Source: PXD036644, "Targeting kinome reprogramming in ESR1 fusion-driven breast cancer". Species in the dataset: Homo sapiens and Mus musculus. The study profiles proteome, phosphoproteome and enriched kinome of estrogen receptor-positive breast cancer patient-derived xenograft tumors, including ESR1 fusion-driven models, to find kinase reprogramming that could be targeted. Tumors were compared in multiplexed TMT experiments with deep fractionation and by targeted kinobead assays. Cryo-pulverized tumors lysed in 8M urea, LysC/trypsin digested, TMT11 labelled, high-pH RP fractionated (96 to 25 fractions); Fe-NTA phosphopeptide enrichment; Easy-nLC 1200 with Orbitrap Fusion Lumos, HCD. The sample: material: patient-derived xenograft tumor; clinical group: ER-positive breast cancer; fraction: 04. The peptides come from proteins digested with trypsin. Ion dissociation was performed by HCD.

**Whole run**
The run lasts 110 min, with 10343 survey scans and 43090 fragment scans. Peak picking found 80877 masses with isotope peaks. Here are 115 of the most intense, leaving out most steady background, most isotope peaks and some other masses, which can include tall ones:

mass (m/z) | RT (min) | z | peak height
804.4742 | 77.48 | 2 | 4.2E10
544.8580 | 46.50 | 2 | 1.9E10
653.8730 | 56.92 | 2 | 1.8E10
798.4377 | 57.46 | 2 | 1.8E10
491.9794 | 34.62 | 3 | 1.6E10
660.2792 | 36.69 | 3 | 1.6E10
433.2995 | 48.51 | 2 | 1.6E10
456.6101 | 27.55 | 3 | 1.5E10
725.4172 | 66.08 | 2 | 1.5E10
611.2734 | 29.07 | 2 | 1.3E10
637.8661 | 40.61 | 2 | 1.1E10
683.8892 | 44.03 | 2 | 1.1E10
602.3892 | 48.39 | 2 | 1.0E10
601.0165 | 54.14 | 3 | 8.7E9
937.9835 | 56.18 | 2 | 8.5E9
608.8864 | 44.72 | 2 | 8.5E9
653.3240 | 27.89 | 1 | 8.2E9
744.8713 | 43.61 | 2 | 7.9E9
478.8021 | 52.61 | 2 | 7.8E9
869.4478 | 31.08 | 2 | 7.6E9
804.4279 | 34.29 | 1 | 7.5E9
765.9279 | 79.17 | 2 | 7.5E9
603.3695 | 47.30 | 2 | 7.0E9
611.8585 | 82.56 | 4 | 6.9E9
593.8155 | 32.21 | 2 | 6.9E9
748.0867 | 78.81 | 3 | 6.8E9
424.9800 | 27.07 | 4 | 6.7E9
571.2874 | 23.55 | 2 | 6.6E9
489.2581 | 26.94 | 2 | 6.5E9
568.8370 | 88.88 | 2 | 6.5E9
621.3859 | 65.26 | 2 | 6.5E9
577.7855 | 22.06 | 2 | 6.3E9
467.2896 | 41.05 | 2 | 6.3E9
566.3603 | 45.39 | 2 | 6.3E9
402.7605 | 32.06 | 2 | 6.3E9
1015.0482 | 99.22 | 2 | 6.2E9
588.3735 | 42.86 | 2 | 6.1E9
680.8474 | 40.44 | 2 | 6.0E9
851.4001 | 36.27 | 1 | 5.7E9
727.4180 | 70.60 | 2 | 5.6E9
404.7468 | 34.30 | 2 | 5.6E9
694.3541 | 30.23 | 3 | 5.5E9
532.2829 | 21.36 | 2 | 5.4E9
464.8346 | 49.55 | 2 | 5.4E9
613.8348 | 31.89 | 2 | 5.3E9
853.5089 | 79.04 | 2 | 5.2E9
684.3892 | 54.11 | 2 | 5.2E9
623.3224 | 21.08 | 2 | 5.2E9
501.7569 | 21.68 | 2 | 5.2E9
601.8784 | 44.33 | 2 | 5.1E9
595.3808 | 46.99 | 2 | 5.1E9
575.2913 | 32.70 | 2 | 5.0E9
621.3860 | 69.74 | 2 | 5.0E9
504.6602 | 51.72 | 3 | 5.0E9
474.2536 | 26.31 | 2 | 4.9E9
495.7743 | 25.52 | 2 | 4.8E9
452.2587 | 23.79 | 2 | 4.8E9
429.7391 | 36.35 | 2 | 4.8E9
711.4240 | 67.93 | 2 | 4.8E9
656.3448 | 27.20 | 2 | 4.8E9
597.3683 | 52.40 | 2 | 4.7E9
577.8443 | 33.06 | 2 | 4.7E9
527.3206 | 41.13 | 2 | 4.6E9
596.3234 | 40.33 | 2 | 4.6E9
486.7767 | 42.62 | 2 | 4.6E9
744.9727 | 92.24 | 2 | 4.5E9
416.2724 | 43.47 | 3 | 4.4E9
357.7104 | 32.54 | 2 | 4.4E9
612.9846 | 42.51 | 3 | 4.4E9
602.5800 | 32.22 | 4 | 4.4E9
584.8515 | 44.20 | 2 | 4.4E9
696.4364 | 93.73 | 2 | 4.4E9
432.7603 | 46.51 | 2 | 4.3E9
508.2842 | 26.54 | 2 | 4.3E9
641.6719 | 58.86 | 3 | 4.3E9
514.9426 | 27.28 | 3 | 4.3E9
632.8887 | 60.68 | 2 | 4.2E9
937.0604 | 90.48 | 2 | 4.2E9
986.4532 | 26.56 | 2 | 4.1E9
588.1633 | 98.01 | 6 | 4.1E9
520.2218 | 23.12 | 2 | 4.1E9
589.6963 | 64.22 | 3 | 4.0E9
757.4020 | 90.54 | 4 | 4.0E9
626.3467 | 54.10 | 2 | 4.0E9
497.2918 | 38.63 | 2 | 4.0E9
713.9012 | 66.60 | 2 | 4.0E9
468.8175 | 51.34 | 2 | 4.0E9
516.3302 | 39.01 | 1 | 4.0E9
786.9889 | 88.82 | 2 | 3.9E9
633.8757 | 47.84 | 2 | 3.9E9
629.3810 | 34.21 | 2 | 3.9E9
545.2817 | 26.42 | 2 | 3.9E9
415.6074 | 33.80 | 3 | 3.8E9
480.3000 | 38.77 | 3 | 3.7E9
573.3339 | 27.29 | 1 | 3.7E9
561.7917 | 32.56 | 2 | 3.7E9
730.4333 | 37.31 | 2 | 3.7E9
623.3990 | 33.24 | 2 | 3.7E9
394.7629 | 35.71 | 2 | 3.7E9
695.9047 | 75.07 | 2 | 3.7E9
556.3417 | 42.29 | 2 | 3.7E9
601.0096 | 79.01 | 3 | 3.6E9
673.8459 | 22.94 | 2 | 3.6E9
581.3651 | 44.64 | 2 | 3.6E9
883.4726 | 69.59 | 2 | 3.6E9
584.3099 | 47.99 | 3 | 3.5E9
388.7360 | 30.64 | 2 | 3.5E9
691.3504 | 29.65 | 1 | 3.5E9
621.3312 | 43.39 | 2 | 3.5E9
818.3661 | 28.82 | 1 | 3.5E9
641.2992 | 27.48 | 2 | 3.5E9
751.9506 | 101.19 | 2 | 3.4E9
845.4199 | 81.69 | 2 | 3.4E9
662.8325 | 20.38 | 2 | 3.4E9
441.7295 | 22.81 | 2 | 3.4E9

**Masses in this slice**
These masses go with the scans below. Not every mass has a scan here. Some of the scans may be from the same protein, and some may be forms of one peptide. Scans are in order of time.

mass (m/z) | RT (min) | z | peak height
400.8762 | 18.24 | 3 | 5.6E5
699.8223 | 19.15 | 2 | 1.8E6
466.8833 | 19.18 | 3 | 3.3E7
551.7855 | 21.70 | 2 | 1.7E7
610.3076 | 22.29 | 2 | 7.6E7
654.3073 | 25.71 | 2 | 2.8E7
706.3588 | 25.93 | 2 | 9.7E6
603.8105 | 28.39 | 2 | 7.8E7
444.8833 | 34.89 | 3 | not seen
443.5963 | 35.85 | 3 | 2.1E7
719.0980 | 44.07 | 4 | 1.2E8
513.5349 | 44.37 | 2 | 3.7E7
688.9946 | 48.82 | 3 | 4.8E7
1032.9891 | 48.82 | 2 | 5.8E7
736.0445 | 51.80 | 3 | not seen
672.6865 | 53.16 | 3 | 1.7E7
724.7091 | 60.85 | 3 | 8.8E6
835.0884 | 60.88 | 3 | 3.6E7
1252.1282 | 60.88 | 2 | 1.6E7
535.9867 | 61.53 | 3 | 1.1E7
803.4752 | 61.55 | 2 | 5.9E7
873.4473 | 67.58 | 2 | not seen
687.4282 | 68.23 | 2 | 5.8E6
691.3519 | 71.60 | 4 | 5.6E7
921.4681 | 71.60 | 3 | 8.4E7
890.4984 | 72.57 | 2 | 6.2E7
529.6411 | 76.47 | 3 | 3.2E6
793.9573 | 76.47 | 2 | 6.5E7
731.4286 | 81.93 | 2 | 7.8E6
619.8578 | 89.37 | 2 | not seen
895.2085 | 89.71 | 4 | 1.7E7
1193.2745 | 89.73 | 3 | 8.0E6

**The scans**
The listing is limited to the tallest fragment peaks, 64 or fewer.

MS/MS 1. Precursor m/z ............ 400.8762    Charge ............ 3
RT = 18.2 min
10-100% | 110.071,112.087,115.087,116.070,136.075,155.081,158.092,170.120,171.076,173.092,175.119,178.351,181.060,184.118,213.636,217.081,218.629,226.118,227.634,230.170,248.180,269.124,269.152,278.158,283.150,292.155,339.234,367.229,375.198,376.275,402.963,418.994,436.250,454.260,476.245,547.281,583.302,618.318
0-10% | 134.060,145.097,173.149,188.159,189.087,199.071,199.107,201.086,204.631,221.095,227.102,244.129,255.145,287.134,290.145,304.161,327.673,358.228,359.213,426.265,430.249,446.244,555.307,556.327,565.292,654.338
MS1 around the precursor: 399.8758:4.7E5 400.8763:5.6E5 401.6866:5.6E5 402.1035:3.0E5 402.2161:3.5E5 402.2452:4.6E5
Fragment annotation: y1 +R (175.119), y2 +Q[Deamidated] (304.161), y3 +A (375.198), y4 +T (476.245), y5 +A (547.281), y6 +A (618.318), b1 +[TMT6plex]-H (367.229), b1^2+ (184.118), b2 +S (454.260), b2^2+ (227.634), b3 +E (583.302), b3^2+ (292.155), b4 +A (654.338), b4^2+ (327.673), y1-NH3 (158.092), y2-NH3 (287.134), b2-H2O (436.250), b2-H2O^2+ (218.629), b3-H2O (565.292), b3-H2O^2+ (283.150), a1 (339.234), a2 (426.265), a3 (555.307), internal AT-CO (145.097), internal AT-H2O (155.081), internal AT (173.092), internal SE-CO (189.087), internal SE-H2O (199.071), internal EA (201.086), internal SE (217.081), internal AAT-H2O (226.118), internal AAT (244.129), Imm-H (110.071), Imm-R-NH3 (112.087), tag ion (230.170)
Leading candidate: [TMT6plex]-HSEAATAQ[Deamidated]R - very strong

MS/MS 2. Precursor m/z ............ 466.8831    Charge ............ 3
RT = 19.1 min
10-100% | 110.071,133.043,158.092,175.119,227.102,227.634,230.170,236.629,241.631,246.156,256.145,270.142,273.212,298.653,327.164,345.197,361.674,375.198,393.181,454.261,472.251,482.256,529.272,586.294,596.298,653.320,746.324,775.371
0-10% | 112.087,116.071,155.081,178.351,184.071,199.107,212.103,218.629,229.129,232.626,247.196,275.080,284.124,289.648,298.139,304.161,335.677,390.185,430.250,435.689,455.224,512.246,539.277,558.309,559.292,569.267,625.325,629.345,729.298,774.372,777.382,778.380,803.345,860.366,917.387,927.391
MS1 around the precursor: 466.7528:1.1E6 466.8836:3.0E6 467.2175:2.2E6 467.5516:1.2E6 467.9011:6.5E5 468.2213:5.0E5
Fragment annotation: y1 +R (175.119), y2 +A (246.156), y3 +E (375.198), y4 +P (472.251), y4^2+ (236.629), y5 +G (529.272), y6 +G (586.294), y7 +C[Carbamidomethyl] (746.324), y8 +G (803.345), y9 +G (860.366), y10 +G (917.387), b1 +[TMT6plex]-D (345.197), b2 +H (482.256), b2^2+ (241.631), b3 +G (539.277), b3^2+ (270.142), b4 +G (596.298), b4^2+ (298.653), b5 +G (653.320), b5^2+ (327.164), b7^2+ +C[Carbamidomethyl]G (435.689), b8 +G (927.391), y1-NH3 (158.092), y2-NH3 (229.129), y4-NH3 (455.224), y5-NH3 (512.246), y6-NH3 (569.267), y7-NH3 (729.298), b2-H2O^2+ (232.626), b4-H2O^2+ (289.648), a2 (454.261), a5 (625.325), internal GP (155.081), internal PE-CO (199.107), internal GGP (212.103), internal PE (227.102), internal GGC[Carbamidomethyl] (275.080), internal GPE (284.124), internal PEA (298.139), Imm-H (110.071), Imm-R-NH3 (112.087), Imm-C(cam) (133.043), tag ion (230.170)
Leading candidate: [TMT6plex]-DHGGGC[Carbamidomethyl]GGPEAR - very strong

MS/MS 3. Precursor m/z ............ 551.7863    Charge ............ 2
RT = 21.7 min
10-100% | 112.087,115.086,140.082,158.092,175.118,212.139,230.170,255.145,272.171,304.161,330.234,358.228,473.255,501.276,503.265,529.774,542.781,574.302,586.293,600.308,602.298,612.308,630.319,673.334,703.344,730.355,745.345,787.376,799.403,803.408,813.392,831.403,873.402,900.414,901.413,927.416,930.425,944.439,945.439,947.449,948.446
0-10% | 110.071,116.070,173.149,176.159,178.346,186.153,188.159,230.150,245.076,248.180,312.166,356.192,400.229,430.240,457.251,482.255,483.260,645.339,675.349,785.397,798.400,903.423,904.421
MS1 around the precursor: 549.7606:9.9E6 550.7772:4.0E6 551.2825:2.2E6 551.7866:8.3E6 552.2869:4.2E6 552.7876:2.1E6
Fragment annotation: y1 +R (175.118), y2 +P (272.171), y4 +GT (430.240), y5 +A (501.276), y6 +E (630.319), y7 +D (745.345), b1 +[TMT6plex]-Q (358.228), b2 +D (473.255), b3 +E (602.298), b4 +A (673.334), b5 +G (730.355), b6 +T (831.403), y1-NH3 (158.092), y2-NH3 (255.145), y3-NH3 (356.192), y6-H2O (612.308), b6-H2O (813.392), a1 (330.234), a3 (574.302), a4 (645.339), a6 (803.408), prec-H2O^2+ (542.781), internal DE (245.076), Imm-R-NH3 (112.087), tag ion (230.170)
Leading candidate: [TMT6plex]-QDEAGTPR - very strong

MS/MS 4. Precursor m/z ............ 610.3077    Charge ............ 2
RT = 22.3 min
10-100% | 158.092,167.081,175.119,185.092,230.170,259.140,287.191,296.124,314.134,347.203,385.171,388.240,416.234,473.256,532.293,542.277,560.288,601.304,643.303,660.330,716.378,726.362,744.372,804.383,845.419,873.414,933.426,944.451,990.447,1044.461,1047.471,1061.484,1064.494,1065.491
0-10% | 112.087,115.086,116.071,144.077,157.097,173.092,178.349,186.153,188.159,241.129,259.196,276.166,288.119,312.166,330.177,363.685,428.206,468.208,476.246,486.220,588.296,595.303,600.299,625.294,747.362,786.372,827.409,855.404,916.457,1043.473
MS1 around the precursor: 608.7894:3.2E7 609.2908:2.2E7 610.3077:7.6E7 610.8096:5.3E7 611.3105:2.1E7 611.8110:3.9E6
Fragment annotation: y1 +R (175.119), y2 +T (276.166), y3 +A (347.203), y4 +E (476.246), y6 +PS (660.330), y7 +S (747.362), y8 +G (804.383), y9 +E (933.426), b1 +[TMT6plex]-G (287.191), b2 +E (416.234), b3 +G (473.256), b4 +S (560.288), b6 +PS (744.372), b7 +E (873.414), b8 +A (944.451), y1-NH3 (158.092), y2-NH3 (259.140), y3-NH3 (330.177), y6-NH3 (643.303), y8-H2O (786.372), b4-H2O (542.277), b6-H2O (726.362), b7-H2O (855.404), a1 (259.196), a2 (388.240), a4 (532.293), a6 (716.378), a7 (845.419), a8 (916.457), prec-H2O^2+ (601.304), internal SP-CO (157.097), internal SP-H2O (167.081), internal AT (173.092), internal SP (185.092), internal SEA (288.119), internal PSE-H2O (296.124), internal PSE (314.134), internal PSEA (385.171), internal PSEAT (486.220), Imm-R-NH3 (112.087), tag ion (230.170)
Leading candidate: [TMT6plex]-GEGSPSEATR - very strong

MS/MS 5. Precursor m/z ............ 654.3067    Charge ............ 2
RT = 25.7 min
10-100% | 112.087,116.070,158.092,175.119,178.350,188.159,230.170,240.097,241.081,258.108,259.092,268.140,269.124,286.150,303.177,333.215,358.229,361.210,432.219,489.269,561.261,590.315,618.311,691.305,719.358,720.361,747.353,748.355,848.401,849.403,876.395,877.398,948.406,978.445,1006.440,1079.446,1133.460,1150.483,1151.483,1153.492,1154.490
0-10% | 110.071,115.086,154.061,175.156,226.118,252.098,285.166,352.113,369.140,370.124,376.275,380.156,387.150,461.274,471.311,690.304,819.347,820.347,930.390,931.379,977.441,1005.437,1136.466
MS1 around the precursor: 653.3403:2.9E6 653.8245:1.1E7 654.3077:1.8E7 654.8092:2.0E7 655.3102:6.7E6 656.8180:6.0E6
Fragment annotation: y1 +R (175.119), y2 +Q (303.177), y3 +E (432.219), y4 +E (561.261), y5 +E (690.304), y6 +E (819.347), b1 +[TMT6plex]-M (361.210), b2 +Q (489.269), b3 +E (618.311), b4 +E (747.353), b5 +E (876.395), b6 +E (1005.437), y1-NH3 (158.092), y2-H2O (285.166), y2-NH3 (286.150), a1 (333.215), a2 (461.274), a3 (590.315), a4 (719.358), a5 (848.401), a6 (977.441), internal QEE-H2O (369.140), internal QEE (387.150), Imm-R-NH3 (112.087), tag ion (230.170), y6 iso1 (820.347)
Leading candidate: [TMT6plex]-MQEEEEQR - very strong

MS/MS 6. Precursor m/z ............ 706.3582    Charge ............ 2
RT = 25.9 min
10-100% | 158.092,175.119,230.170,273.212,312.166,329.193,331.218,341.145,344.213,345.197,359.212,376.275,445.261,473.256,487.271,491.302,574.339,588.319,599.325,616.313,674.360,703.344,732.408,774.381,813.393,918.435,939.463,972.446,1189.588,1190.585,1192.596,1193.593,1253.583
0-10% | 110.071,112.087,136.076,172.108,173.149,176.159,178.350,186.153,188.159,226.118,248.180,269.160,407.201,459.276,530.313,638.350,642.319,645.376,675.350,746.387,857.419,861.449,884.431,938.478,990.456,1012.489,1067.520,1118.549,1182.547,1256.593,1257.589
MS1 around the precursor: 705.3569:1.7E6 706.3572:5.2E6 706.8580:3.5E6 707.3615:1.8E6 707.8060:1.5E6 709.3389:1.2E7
Fragment annotation: y1 +R (175.119), y3 +PG (329.193), y7 (599.325), y10 +PQN[Deamidated] (939.463), b1 +[TMT6plex]-N (344.213), b2 +E (473.256), b5 +PQN[Deamidated] (813.393), b6 +A (884.431), b8 +AG (1012.489), y1-NH3 (158.092), y3-NH3 (312.166), a2 (445.261), internal GAP (226.118), internal PQN[Deamidated] (341.145), Imm-R-NH3 (112.087), tag ion (230.170)
Leading candidate: [TMT6plex]-NEPQN[Deamidated]AAGAPGR - very strong

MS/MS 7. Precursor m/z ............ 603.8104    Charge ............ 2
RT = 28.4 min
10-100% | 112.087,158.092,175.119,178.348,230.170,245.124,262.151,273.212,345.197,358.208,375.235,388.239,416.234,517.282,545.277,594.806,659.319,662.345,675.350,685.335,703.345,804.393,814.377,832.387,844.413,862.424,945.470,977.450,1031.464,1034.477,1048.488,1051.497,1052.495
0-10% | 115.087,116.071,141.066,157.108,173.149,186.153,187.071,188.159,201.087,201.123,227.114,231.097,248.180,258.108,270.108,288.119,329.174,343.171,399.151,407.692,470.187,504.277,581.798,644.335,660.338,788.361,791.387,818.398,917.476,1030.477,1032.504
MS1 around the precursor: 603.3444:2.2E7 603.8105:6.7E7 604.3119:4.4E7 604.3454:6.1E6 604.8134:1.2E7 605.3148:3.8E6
Fragment annotation: y1 +R (175.119), y2 +S (262.151), y3 +L (375.235), y4 +E (504.277), y6 +GT (662.345), y7 +E (791.387), y8 +A (862.424), b1 +[TMT6plex]-D (345.197), b2 +A (416.234), b3 +E (545.277), b5 +GT (703.345), b6 +E (832.387), b7 +L (945.470), b8 +S (1032.504), y1-H2O (157.108), y1-NH3 (158.092), y2-NH3 (245.124), y3-NH3 (358.208), y6-H2O (644.335), y8-H2O (844.413), b5-H2O (685.335), b6-H2O (814.377), a2 (388.239), a3 (517.282), a5 (675.350), a6 (804.393), a7 (917.476), prec-H2O^2+ (594.806), internal EG (187.071), internal AE (201.087), internal LS (201.123), internal TE (231.097), internal AEG (258.108), internal EGT-H2O (270.108), internal EGT (288.119), Imm-R-NH3 (112.087), tag ion (230.170)
Leading candidate: [TMT6plex]-DAEGTELSR - very strong

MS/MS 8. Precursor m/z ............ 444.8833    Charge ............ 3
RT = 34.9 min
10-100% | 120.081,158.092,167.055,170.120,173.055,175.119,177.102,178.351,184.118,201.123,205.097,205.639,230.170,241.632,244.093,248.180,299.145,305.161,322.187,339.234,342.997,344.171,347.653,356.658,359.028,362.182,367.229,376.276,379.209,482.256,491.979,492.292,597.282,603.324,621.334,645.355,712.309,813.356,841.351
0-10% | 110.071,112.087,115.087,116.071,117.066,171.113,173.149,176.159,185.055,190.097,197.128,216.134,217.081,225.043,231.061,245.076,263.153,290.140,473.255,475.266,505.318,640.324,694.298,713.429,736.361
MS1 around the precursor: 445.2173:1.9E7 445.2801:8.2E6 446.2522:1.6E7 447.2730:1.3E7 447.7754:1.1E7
Fragment annotation: y1 +R (175.119), y2 +F (322.187), y3 +G (379.209), y4 +L (492.292), y5 +E (621.334), y6 +D (736.361), b1 +[TMT6plex]-H (367.229), b1^2+ (184.118), b2 +D (482.256), b2^2+ (241.632), b3 +D (597.282), b3^2+ (299.145), b4 +D (712.309), b4^2+ (356.658), b5 +E (841.351), y1-NH3 (158.092), y2-NH3 (305.161), y3-NH3 (362.182), y4-NH3 (475.266), y5-H2O (603.324), b3-H2O^2+ (290.140), b4-H2O (694.298), b4-H2O^2+ (347.653), a1 (339.234), a5 (813.356), internal LG (171.113), internal GF-CO (177.102), internal GF (205.097), internal DE-CO (217.081), internal DD (231.061), internal DE (245.076), Imm-H (110.071), Imm-R-NH3 (112.087), Imm-F (120.081), tag ion (230.170)
Leading candidate: [TMT6plex]-HDDDELGFR - very strong

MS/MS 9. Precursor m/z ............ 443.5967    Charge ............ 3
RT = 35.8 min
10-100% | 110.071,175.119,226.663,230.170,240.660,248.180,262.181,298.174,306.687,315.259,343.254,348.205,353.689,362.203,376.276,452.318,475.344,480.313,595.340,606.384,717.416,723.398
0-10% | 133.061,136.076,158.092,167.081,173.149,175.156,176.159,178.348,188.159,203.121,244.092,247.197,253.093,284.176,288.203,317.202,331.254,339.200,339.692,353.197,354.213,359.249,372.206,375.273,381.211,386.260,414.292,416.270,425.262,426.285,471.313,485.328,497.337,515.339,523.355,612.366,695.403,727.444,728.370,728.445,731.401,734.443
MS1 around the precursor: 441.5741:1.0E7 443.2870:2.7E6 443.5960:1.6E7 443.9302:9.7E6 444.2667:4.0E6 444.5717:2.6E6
Fragment annotation: y1 +K[TMT6plex] (376.276), y2 +V (475.344), y3 +M (606.384), y4 +Q (734.443), b1 +[TMT6plex]-L (343.254), b2 +H (480.313), b2^2+ (240.660), b3 +D (595.340), b3^2+ (298.174), b4 +Q (723.398), b4^2+ (362.203), y1-NH3 (359.249), y4-NH3 (717.416), b4-H2O^2+ (353.197), b4-NH3^2+ (353.689), a1 (315.259), a2 (452.318), a4 (695.403), internal DQ (244.092), internal HD (253.093), Imm-H (110.071), tag ion (230.170)
Leading candidate: [TMT6plex]-LHDQMVK[TMT6plex] - very strong

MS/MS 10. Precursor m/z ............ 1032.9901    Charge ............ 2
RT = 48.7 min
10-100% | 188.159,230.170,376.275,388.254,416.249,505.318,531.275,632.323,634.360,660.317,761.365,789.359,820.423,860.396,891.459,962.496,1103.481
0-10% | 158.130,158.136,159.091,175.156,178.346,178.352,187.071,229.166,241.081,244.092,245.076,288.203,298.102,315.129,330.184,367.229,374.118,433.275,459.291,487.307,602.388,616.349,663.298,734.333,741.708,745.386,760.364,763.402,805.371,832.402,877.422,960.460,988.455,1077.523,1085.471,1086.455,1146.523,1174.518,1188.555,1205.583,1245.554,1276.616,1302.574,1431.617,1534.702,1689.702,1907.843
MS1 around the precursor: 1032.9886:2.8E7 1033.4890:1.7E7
Fragment annotation: y1 +K[TMT6plex] (376.275), y2 +E (505.318), y3 +E (634.360), y4 +E (763.402), y5 +G (820.423), y6 +A (891.459), y7 +A (962.496), y8 +D (1077.523), y9 +Q (1205.583), y10 +A (1276.616), y12 +EE (1534.702), b1 +[TMT6plex]-W (416.249), b2 +D (531.275), b3 +E (660.317), b4 +E (789.359), b5 +A (860.396), b6 +Q (988.455), b7 +D (1103.481), b8 +A (1174.518), b9 +A (1245.554), b10 +G (1302.574), b11 +E (1431.617), b13 +EE (1689.702), y2-H2O (487.307), y3-H2O (616.349), y4-H2O (745.386), y9-NH3 (1188.555), b7-H2O (1085.471), b7-NH3 (1086.455), a1 (388.254), a3 (632.323), a4 (761.365), a5 (832.402), a6 (960.460), a8 (1146.523), internal DA (187.071), internal QD (244.092), internal DE (245.076), internal AQD (315.129), internal DEE (374.118), Imm-W (159.091), tag ion (230.170)
Leading candidate: [TMT6plex]-WDEEAQDAAGEEEK[TMT6plex] - very strong

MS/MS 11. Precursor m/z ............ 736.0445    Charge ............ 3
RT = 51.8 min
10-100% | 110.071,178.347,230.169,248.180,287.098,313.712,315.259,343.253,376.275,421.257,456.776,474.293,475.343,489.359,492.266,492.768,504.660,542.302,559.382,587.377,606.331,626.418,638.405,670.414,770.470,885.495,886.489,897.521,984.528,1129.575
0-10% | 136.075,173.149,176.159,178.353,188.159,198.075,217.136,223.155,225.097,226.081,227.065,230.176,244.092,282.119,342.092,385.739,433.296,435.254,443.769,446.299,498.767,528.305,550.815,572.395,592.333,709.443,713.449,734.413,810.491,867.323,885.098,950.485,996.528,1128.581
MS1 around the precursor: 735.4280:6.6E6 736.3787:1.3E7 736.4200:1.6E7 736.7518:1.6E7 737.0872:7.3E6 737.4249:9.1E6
Fragment annotation: y1 +K[TMT6plex] (376.275), y2 +I (489.359), y3 +H (626.418), y3^2+ (313.712), y4 +S (713.449), y5 +G (770.470), y5^2+ (385.739), y6 +D (885.495), y8 +DQ (1128.581), b1 +[TMT6plex]-I (343.253), b2 +M (474.293), b3 +I (587.377), b4 +M[Oxidation] (734.413), b6 +TD (950.485), y7-NH3 (996.528), y7-NH3^2+ (498.767), b4-CH4SO (670.414), b6-CH4SO (886.489), b8-CH4SO (1129.575), a1 (315.259), a2 (446.299), a3 (559.382), internal SH (225.097), internal DQ (244.092), internal GSH (282.119), Imm-H (110.071), tag ion (230.169)
Leading candidate: [TMT6plex]-IMIM[Oxidation]TDQDQDGSHIK[TMT6plex] - very strong

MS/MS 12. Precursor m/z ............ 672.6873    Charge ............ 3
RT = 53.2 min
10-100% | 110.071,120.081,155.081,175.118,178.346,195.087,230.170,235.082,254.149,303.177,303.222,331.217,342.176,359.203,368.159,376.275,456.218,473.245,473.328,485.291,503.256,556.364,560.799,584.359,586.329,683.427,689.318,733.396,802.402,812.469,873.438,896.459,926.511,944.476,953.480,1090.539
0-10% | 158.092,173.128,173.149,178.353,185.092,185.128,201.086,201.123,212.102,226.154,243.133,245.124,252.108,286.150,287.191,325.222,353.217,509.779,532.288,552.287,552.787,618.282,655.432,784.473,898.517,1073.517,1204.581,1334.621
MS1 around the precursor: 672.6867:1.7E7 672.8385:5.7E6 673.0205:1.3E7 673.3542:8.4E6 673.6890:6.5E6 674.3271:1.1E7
Fragment annotation: y1 +R (175.118), y3 +PS (359.203), y4 +N (473.245), y5 +L (586.329), y6 +F (733.396), y7 +Y (896.459), y8 +G (953.480), y9 +H (1090.539), y10 +N (1204.581), b1 +[TMT6plex]-T (331.217), b3 +PG (485.291), b4 +V (584.359), b5 +V (683.427), b6 +E (812.469), b7 +N (926.511), b8^2+ +H (532.288), b9^2+ +G (560.799), y1-NH3 (158.092), y2-NH3 (245.124), y3-NH3 (342.176), y4-NH3 (456.218), y9-NH3 (1073.517), b9-NH3^2+ (552.287), a1 (303.222), a4 (556.364), a5 (655.432), a6 (784.473), a7 (898.517), internal PG (155.081), internal PS (185.092), internal HG (195.087), internal NP (212.102), internal NH (252.108), internal PGV (254.149), internal PGVV (353.217), internal GYF (368.159), Imm-H (110.071), Imm-F (120.081), tag ion (230.170), b9-NH3^2+ iso1 (552.787)
Leading candidate: [TMT6plex]-TPGVVENHGYFLNPSR - very strong

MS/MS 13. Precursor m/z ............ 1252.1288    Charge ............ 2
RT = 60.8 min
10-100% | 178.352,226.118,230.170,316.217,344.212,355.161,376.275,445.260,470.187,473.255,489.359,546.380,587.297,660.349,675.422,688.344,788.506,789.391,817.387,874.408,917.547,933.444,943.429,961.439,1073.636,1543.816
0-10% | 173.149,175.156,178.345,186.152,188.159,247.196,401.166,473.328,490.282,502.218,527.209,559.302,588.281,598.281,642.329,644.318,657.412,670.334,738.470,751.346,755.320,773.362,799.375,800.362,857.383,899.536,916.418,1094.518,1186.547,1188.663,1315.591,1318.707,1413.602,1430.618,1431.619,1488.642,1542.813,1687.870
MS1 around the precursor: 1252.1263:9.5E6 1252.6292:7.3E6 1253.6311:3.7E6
Fragment annotation: y1 +K[TMT6plex] (376.275), y2 +L (489.359), y3 +G (546.380), y4 +E (675.422), y5 +L (788.506), y6 +E (917.547), y8 +GV (1073.636), y9 +D (1188.663), y12 +PQE (1542.813), b1 +[TMT6plex]-N (344.212), b2 +E (473.255), b3 +N (587.297), b4 +T (688.344), b5 +E (817.387), b6 +G (874.408), b7 +S (961.439), b9 +PQ (1186.547), b10 +E (1315.591), b11 +D (1430.618), y4-H2O (657.412), y6-H2O (899.536), b4-H2O (670.334), b5-H2O (799.375), b5-NH3 (800.362), b6-NH3 (857.383), b7-H2O (943.429), b11-NH3 (1413.602), a1 (316.217), a2 (445.260), a3 (559.302), a4 (660.349), a5 (789.391), a7 (933.444), internal PQ (226.118), internal PQE (355.161), internal EDGV (401.166), internal PQED (470.187), internal PQEDG (527.209), tag ion (230.170), b11 iso1 (1431.619)
Leading candidate: [TMT6plex]-NENTEGSPQEDGVELEGLK[TMT6plex] - very strong

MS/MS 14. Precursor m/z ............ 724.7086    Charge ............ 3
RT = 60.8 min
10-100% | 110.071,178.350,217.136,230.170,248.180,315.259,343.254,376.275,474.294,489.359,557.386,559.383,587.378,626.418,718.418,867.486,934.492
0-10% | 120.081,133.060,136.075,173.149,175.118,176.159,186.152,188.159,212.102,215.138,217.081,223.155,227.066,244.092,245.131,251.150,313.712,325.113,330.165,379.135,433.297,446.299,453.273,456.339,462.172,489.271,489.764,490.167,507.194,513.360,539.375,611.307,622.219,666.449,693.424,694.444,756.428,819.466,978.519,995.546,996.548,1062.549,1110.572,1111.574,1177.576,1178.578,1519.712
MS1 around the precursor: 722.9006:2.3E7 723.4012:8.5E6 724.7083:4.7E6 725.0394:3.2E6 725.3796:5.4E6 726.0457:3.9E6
Compared with scan 11, the neutral mass is about 34.01 Da lighter. The peaks in common include scan 11's b1, b2, b3, y1, y2, y3 and y3^2+.
Fragment annotation: y1 +K[TMT6plex] (376.275), y2 +I (489.359), y3 +H (626.418), y3^2+ (313.712), y6 +D[Dehydrated]GS (867.486), y7 +Q (995.546), y8 +D (1110.572), b1 +[TMT6plex]-I (343.254), b2 +M (474.294), b3 +I (587.378), b4 +M (718.418), b5 +T (819.466), b6 +D (934.492), b7 +Q (1062.549), b8 +D (1177.576), y7-NH3 (978.519), y7-H2O^2+ (489.271), y7-NH3^2+ (489.764), y9-NH3^2+ (611.307), a1 (315.259), a2 (446.299), a3 (559.383), internal TD (217.081), internal MI-CO (217.136), internal HI-CO (223.155), internal DQ (244.092), internal MI (245.131), internal HI (251.150), internal D[Dehydrated]GSH (379.135), Imm-H (110.071), tag ion (230.170), y7 iso1 (996.548), y8 iso1 (1111.574), b8 iso1 (1178.578)
Leading candidate: [TMT6plex]-IMIMTDQDQD[Dehydrated]GSHIK[TMT6plex] - moderate; [TMT6plex]-IMIMTDQDQDGS[Dehydrated]HIK[TMT6plex] - very weak

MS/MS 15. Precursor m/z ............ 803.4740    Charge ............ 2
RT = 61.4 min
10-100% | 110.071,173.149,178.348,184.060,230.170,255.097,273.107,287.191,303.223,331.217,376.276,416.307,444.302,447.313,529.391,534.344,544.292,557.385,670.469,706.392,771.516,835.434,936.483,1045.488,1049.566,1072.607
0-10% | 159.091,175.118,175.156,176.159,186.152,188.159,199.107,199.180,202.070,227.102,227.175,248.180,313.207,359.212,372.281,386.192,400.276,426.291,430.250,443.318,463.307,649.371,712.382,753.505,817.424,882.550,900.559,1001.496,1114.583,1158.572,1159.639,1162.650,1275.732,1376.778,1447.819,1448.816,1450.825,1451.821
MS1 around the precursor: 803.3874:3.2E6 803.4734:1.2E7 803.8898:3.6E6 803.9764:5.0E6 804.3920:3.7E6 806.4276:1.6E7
Fragment annotation: y1 +K[TMT6plex] (376.276), y2 +A (447.313), y3 +S (534.344), y4 +D (649.371), y5 +G (706.392), y6 +E (835.434), y7 +T (936.483), y8 +L (1049.566), y9 +I (1162.650), y10 +L (1275.732), b1 +[TMT6plex]-T (331.217), b2 +L (444.302), b3 +I (557.385), b4 +L (670.469), b5 +T (771.516), b6 +E (900.559), b8 +GD (1072.607), b9 +S (1159.639), y6-H2O (817.424), b2-H2O (426.291), b5-H2O (753.505), b6-H2O (882.550), a1 (303.223), a2 (416.307), a3 (529.391), internal LI-CO (199.180), internal LI (227.175), tag ion (230.170)
Leading candidate: [TMT6plex]-TLILTEGDSAK[TMT6plex] - very strong

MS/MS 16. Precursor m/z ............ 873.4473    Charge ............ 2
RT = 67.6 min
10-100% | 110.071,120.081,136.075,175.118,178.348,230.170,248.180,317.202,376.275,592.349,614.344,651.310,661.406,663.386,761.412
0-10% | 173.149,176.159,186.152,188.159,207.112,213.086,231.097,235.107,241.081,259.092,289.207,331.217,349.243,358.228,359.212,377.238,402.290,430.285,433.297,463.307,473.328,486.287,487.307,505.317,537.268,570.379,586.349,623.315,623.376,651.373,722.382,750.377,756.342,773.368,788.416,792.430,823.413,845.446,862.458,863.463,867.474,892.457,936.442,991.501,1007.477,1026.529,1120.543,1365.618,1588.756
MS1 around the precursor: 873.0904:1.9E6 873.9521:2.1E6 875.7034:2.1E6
Fragment annotation: y1 +K[TMT6plex] (376.275), y2 +S (463.307), y3 +E (592.349), y6 +GAF (867.474), b1 +[TMT6plex]-F (377.238), b2 +C[Carbamidomethyl] (537.268), b3 +N (651.310), b4 +V (750.377), b6 +EG (936.442), b7 +A (1007.477), a1 (349.243), a3 (623.315), a4 (722.382), Imm-F (120.081), tag ion (230.170)
Leading candidate: [TMT6plex]-FC[Carbamidomethyl]NVEGAFESK[TMT6plex] - very strong

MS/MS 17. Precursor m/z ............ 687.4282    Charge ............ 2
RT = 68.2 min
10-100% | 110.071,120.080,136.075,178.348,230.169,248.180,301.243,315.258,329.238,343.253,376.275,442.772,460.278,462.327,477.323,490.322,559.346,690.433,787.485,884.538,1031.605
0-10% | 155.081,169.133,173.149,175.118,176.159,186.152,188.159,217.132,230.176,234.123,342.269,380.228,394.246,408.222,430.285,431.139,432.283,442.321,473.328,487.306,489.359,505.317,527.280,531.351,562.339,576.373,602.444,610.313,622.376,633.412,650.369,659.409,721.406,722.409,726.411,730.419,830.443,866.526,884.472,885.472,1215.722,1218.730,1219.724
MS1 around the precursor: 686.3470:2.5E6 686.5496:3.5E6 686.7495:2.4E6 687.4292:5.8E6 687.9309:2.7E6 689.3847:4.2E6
Fragment annotation: y1 +K[TMT6plex] (376.275), y2 +T (477.323), y4 +GV (633.412), y5 +G (690.433), y6 +P (787.485), y6^2+ (394.246), y7 +P (884.538), y7^2+ (442.772), y8 +F (1031.605), b1 +[TMT6plex]-L (343.253), b2 +F (490.322), y7-H2O (866.526), a1 (315.258), a2 (462.327), internal PG (155.081), internal PPGGV (408.222), Imm-F (120.080), tag ion (230.169)
Leading candidate: [TMT6plex]-LFPPGGVTK[TMT6plex] - very strong

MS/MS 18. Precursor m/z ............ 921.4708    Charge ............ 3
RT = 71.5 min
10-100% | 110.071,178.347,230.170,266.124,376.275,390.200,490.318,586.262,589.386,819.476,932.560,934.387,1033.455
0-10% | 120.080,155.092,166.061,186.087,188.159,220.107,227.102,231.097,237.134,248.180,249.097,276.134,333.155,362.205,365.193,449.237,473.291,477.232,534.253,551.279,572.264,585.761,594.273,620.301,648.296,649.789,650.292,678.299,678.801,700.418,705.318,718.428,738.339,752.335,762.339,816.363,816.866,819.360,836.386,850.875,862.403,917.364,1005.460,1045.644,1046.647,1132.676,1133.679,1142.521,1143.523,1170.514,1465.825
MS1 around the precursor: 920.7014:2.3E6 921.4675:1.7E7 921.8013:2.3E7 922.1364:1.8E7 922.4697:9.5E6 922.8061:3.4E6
Fragment annotation: y1 +K[TMT6plex] (376.275), y2 +N (490.318), y3 +V (589.386), y4 +E (718.428), y5 +T (819.476), y6 +L (932.560), y7 +L (1045.644), y8 +S (1132.676), b1 +[TMT6plex]-C[Carbamidomethyl] (390.200), b2 +S (477.232), b3 +G (534.253), b4 +N (648.296), b5 +G (705.318), b6 +G (762.339), b7 +G (819.360), b8 +D (934.387), b9 +V (1033.455), b10 +H (1170.514), b10^2+ (585.761), b11^2+ +Q (649.789), b12^2+ +G (678.299), y2-NH3 (473.291), y4-H2O (700.418), b8-NH3 (917.364), b15-NH3^2+ (850.875), a1 (362.205), a2 (449.237), a4 (620.301), a9 (1005.460), a10 (1142.521), internal QG (186.087), internal TE (231.097), internal VH (237.134), internal HQ (266.124), internal FQ (276.134), internal QGF (333.155), internal VHQ (365.193), Imm-H (110.071), Imm-F (120.080), tag ion (230.170), b10^2+ iso1 (586.262), b11^2+ iso1 (650.292), b12^2+ iso1 (678.801), y7 iso1 (1046.647), y8 iso1 (1133.679), a10 iso1 (1143.523)
Leading candidate: [TMT6plex]-C[Carbamidomethyl]SGNGGGDVHQGFQSLLTEVNK[TMT6plex] - very strong

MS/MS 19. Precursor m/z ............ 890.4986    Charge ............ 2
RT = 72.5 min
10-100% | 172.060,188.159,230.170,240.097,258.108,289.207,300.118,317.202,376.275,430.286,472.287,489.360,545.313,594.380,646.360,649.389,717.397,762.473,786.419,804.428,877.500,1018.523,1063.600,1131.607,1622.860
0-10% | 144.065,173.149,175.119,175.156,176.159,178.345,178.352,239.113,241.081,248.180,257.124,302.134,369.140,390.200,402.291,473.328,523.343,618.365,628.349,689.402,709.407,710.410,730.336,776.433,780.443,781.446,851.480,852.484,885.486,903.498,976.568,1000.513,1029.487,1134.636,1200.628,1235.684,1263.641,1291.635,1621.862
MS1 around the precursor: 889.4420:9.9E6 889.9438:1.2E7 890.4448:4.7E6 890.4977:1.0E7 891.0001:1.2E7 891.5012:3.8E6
Fragment annotation: y1 +K[TMT6plex] (376.275), y2 +I (489.360), y3 +C[Carbamidomethyl] (649.389), y4 +L (762.473), y5 +D (877.500), y6 +V (976.568), y7 +S (1063.600), y8 +A (1134.636), y9 +T (1235.684), b1 +[TMT6plex]-S (317.202), b2 +L (430.286), b3 +D (545.313), b4 +T (646.360), b5 +A (717.397), b6 +S (804.428), b7 +V (903.498), b8 +D (1018.523), b9 +L (1131.607), b10 +C[Carbamidomethyl] (1291.635), b4-H2O (628.349), b6-H2O (786.419), b7-H2O (885.486), b8-H2O (1000.513), a1 (289.207), a2 (402.291), a4 (618.365), a5 (689.402), a6 (776.433), a10 (1263.641), internal SVD (302.134), tag ion (230.170)
Leading candidate: [TMT6plex]-SLDTASVDLC[Carbamidomethyl]IK[TMT6plex] - very strong

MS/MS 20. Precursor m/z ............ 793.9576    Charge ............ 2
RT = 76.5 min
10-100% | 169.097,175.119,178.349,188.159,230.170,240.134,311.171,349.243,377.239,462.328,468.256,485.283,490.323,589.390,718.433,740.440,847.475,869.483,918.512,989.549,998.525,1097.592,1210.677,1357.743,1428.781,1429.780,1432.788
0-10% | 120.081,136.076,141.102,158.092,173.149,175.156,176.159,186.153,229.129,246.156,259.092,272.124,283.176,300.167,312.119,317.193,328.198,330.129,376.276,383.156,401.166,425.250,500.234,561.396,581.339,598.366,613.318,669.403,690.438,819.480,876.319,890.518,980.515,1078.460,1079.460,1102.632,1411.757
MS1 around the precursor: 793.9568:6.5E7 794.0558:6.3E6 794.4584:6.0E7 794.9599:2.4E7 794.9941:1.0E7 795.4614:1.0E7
Fragment annotation: y1 +R (175.119), y2 +A (246.156), y3 +A (317.193), y5 +PA (485.283), y6 +L (598.366), y7 +A (669.403), y8 +A (740.440), y9 +E (869.483), y10 +E (998.525), y11 +V (1097.592), y12 +L (1210.677), b1 +[TMT6plex]-F (377.239), b2 +L (490.323), b3 +V (589.390), b4 +E (718.433), b5 +E (847.475), b6 +A (918.512), b7 +A (989.549), b8 +L (1102.632), y1-NH3 (158.092), y2-NH3 (229.129), y3-NH3 (300.167), y5-NH3 (468.256), y6-NH3 (581.339), y10-H2O (980.515), a1 (349.243), a2 (462.328), a3 (561.396), a4 (690.438), a5 (819.480), a6 (890.518), internal PA-CO (141.102), internal PA (169.097), internal PAA (240.134), internal EE (259.092), internal EAA (272.124), internal PAAA (311.171), internal EEA-H2O (312.119), internal EEA (330.129), internal EEAA (401.166), Imm-F (120.081), tag ion (230.170)
Leading candidate: [TMT6plex]-FLVEEAALPAAAR - very strong

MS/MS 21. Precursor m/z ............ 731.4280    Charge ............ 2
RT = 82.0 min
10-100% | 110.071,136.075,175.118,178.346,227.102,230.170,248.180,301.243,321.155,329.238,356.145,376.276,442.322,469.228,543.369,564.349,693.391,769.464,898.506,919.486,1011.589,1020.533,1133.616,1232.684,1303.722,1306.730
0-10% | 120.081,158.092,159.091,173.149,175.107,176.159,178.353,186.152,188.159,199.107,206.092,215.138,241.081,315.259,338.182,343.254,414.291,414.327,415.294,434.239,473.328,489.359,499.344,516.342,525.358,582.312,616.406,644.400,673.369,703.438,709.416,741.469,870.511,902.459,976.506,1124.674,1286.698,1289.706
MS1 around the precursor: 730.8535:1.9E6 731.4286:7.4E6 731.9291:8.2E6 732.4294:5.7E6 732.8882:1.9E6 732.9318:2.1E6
Fragment annotation: y1 +R (175.118), y2 +Y (338.182), y4 +LL (564.349), y5 +E (693.391), y7 +PE (919.486), y8 +T (1020.533), y9 +L (1133.616), b1 +[TMT6plex]-V (329.238), b2 +L (442.322), b3 +T (543.369), b5 +PE (769.464), b6 +E (898.506), b7 +L (1011.589), b8 +L (1124.674), y1-NH3 (158.092), y2-NH3 (321.155), y3-NH3 (434.239), y7-NH3 (902.459), b3-H2O (525.358), a1 (301.243), a2 (414.327), a5 (741.469), a6 (870.511), internal TP (199.107), internal LT (215.138), internal PE (227.102), internal PEE (356.145), internal PEEL (469.228), internal PEELL (582.312), Imm-Y (136.075), tag ion (230.170)
Leading candidate: [TMT6plex]-VLTPEELLYR - very strong

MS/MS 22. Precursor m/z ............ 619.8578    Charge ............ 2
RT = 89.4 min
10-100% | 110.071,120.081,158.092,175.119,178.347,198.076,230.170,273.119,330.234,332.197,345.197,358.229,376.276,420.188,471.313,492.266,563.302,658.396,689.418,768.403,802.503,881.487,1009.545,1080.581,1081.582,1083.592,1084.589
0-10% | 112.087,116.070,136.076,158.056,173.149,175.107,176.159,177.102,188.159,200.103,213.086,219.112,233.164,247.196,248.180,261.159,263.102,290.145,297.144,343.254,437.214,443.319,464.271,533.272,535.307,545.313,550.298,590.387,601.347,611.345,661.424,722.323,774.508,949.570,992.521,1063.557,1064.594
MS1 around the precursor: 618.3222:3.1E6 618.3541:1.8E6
Fragment annotation: y1 +R (175.119), y2 +D (290.145), y3 +F (437.214), y4 +L (550.298), y6 +FA (768.403), y7 +L (881.487), b1 +[TMT6plex]-Q (358.229), b2 +L (471.313), b4 +FA (689.418), b5 +L (802.503), b6 +F (949.570), b7 +D (1064.594), y1-NH3 (158.092), y2-NH3 (273.119), y3-NH3 (420.188), y4-NH3 (533.272), a1 (330.234), a2 (443.319), a3 (590.387), a4 (661.424), a5 (774.508), prec-NH3^2+ (611.345), internal FA (219.112), internal LF-CO (233.164), internal LF (261.159), internal FD (263.102), internal LFA (332.197), Imm-R-NH3 (112.087), Imm-F (120.081), tag ion (230.170)
Leading candidate: [TMT6plex]-QLFALFDR - very strong

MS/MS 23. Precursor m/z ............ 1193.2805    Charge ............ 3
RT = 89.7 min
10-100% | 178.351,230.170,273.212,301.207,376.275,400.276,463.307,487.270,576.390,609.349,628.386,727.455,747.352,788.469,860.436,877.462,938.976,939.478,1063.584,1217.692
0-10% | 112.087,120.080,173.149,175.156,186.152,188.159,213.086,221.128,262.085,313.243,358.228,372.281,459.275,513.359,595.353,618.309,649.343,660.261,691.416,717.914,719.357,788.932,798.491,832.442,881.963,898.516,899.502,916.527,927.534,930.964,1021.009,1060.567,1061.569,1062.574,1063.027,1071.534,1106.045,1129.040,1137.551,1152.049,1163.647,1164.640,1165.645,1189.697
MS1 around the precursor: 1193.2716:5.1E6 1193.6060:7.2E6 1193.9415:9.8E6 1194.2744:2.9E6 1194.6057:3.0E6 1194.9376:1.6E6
Fragment annotation: y1 +K[TMT6plex] (376.275), y2 +S (463.307), y3 +L (576.390), y4 +D (691.416), y5 +P (788.469), y6 +Q (916.527), y8 +TF (1164.640), b1 +[TMT6plex]-A (301.207), b2 +G (358.228), b3 +E (487.270), b4 +M (618.309), b5 +E (747.352), b6 +L (860.436), b7 +K[TMT6plex] (1217.692), b7^2+ (609.349), b13^2+ (938.976), y6-H2O (898.516), y6-NH3 (899.502), a1 (273.212), a3 (459.275), a5 (719.357), a6 (832.442), a7 (1189.697), internal PD (213.086), internal TC[Carbamidomethyl] (262.085), internal PFNGED (660.261), Imm-F (120.080), tag ion (230.170), b13^2+ iso1 (939.478), y8 iso1 (1165.645)
Leading candidate: [TMT6plex]-AGEMELK[TMT6plex]PFNGEDYTC[Carbamidomethyl]ITFQPDLSK[TMT6plex] - strong

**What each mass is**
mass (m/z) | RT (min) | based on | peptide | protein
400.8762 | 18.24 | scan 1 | [TMT6plex]-HSEAATAQ[Deamidated]R | HNRNPD
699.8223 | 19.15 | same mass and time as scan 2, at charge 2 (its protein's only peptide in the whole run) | [TMT6plex]-DHGGGC[Carbamidomethyl]GGPEAR | MTCL2 (rests on one peptide)
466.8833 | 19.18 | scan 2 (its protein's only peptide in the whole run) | [TMT6plex]-DHGGGC[Carbamidomethyl]GGPEAR | MTCL2 (rests on one peptide)
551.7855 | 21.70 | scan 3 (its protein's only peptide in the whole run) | [TMT6plex]-QDEAGTPR | DENND4B (rests on one peptide)
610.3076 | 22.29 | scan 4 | [TMT6plex]-GEGSPSEATR | C6orf132
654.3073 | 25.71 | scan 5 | [TMT6plex]-MQEEEEQR | ESPN
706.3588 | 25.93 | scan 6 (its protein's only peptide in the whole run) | [TMT6plex]-NEPQN[Deamidated]AAGAPGR | Rab5c (rests on one peptide)
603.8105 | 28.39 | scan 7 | [TMT6plex]-DAEGTELSR | C6orf132
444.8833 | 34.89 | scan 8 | [TMT6plex]-HDDDELGFR | SGSM3
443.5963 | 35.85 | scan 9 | [TMT6plex]-LHDQMVK[TMT6plex] | UBE4A
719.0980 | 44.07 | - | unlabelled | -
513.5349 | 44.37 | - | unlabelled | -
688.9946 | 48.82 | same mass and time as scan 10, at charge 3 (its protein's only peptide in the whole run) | [TMT6plex]-WDEEAQDAAGEEEK[TMT6plex] | CT47A1 (or a close relative) (rests on one peptide)
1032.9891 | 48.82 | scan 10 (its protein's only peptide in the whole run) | [TMT6plex]-WDEEAQDAAGEEEK[TMT6plex] | CT47A1 (or a close relative) (rests on one peptide)
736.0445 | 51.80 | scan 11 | [TMT6plex]-IMIM[Oxidation]TDQDQDGSHIK[TMT6plex] | TOP2A (or a close relative)
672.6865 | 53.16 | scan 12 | [TMT6plex]-TPGVVENHGYFLNPSR | UBE4A
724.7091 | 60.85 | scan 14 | [TMT6plex]-IMIMTDQDQD[Dehydrated]GSHIK[TMT6plex] (site uncertain) | TOP2A (or a close relative)
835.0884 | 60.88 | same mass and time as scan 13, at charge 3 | [TMT6plex]-NENTEGSPQEDGVELEGLK[TMT6plex] | TOP2A
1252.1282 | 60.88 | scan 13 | [TMT6plex]-NENTEGSPQEDGVELEGLK[TMT6plex] | TOP2A
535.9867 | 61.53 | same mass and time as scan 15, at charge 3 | [TMT6plex]-TLILTEGDSAK[TMT6plex] | TOP2A (or a close relative)
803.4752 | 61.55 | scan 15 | [TMT6plex]-TLILTEGDSAK[TMT6plex] | TOP2A (or a close relative)
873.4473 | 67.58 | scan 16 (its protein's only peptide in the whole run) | [TMT6plex]-FC[Carbamidomethyl]NVEGAFESK[TMT6plex] | DPYSL3 (or a close relative) (rests on one peptide)
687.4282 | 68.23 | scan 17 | [TMT6plex]-LFPPGGVTK[TMT6plex] | C6orf132
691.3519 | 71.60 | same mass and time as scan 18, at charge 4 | [TMT6plex]-C[Carbamidomethyl]SGNGGGDVHQGFQSLLTEVNK[TMT6plex] | Serpinb6
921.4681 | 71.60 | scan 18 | [TMT6plex]-C[Carbamidomethyl]SGNGGGDVHQGFQSLLTEVNK[TMT6plex] | Serpinb6
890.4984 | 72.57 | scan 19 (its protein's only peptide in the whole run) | [TMT6plex]-SLDTASVDLC[Carbamidomethyl]IK[TMT6plex] | TMLHE (rests on one peptide)
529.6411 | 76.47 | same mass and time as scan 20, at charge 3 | [TMT6plex]-FLVEEAALPAAAR | ESPN
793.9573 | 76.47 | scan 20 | [TMT6plex]-FLVEEAALPAAAR | ESPN
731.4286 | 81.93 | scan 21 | [TMT6plex]-VLTPEELLYR | SGSM3
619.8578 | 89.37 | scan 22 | [TMT6plex]-QLFALFDR | LPCAT2
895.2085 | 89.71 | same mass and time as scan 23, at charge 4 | [TMT6plex]-AGEMELK[TMT6plex]PFNGEDYTC[Carbamidomethyl]ITFQPDLSK[TMT6plex] | TOP2A
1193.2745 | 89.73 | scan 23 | [TMT6plex]-AGEMELK[TMT6plex]PFNGEDYTC[Carbamidomethyl]ITFQPDLSK[TMT6plex] | TOP2A

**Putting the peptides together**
- Scans 4, 7 and 17: 3 peptides of Uncharacterized protein C6orf132 (C6orf132, Q5T0Z8, Homo sapiens). These scans cover residues 249-257, 733-742 and 923-931 of its 1188 residues.
- Scans 5 and 20: 2 peptides of Espin (ESPN, B1AK53, Homo sapiens). These scans cover residues 54-66 and 766-773 of its 854 residues.
- Scans 8 and 21: 2 peptides of Small G protein signaling modulator 3 (SGSM3, Q96HU1, Homo sapiens). These scans cover residues 494-502 and 625-634 of its 749 residues.
- Scans 9 and 12: 2 peptides of Ubiquitin conjugation factor E4 A (UBE4A, Q14139, Homo sapiens). These scans cover residues 342-357 and 525-531 of its 1066 residues.
- Scans 11, 13, 14, 15 and 23: 4 peptides of DNA topoisomerase 2-alpha (TOP2A, P11388, Homo sapiens). These scans cover residues 201-225, 456-466, 536-550 and 1241-1259 of its 1531 residues. 2 of the peptides could also come from a close relative.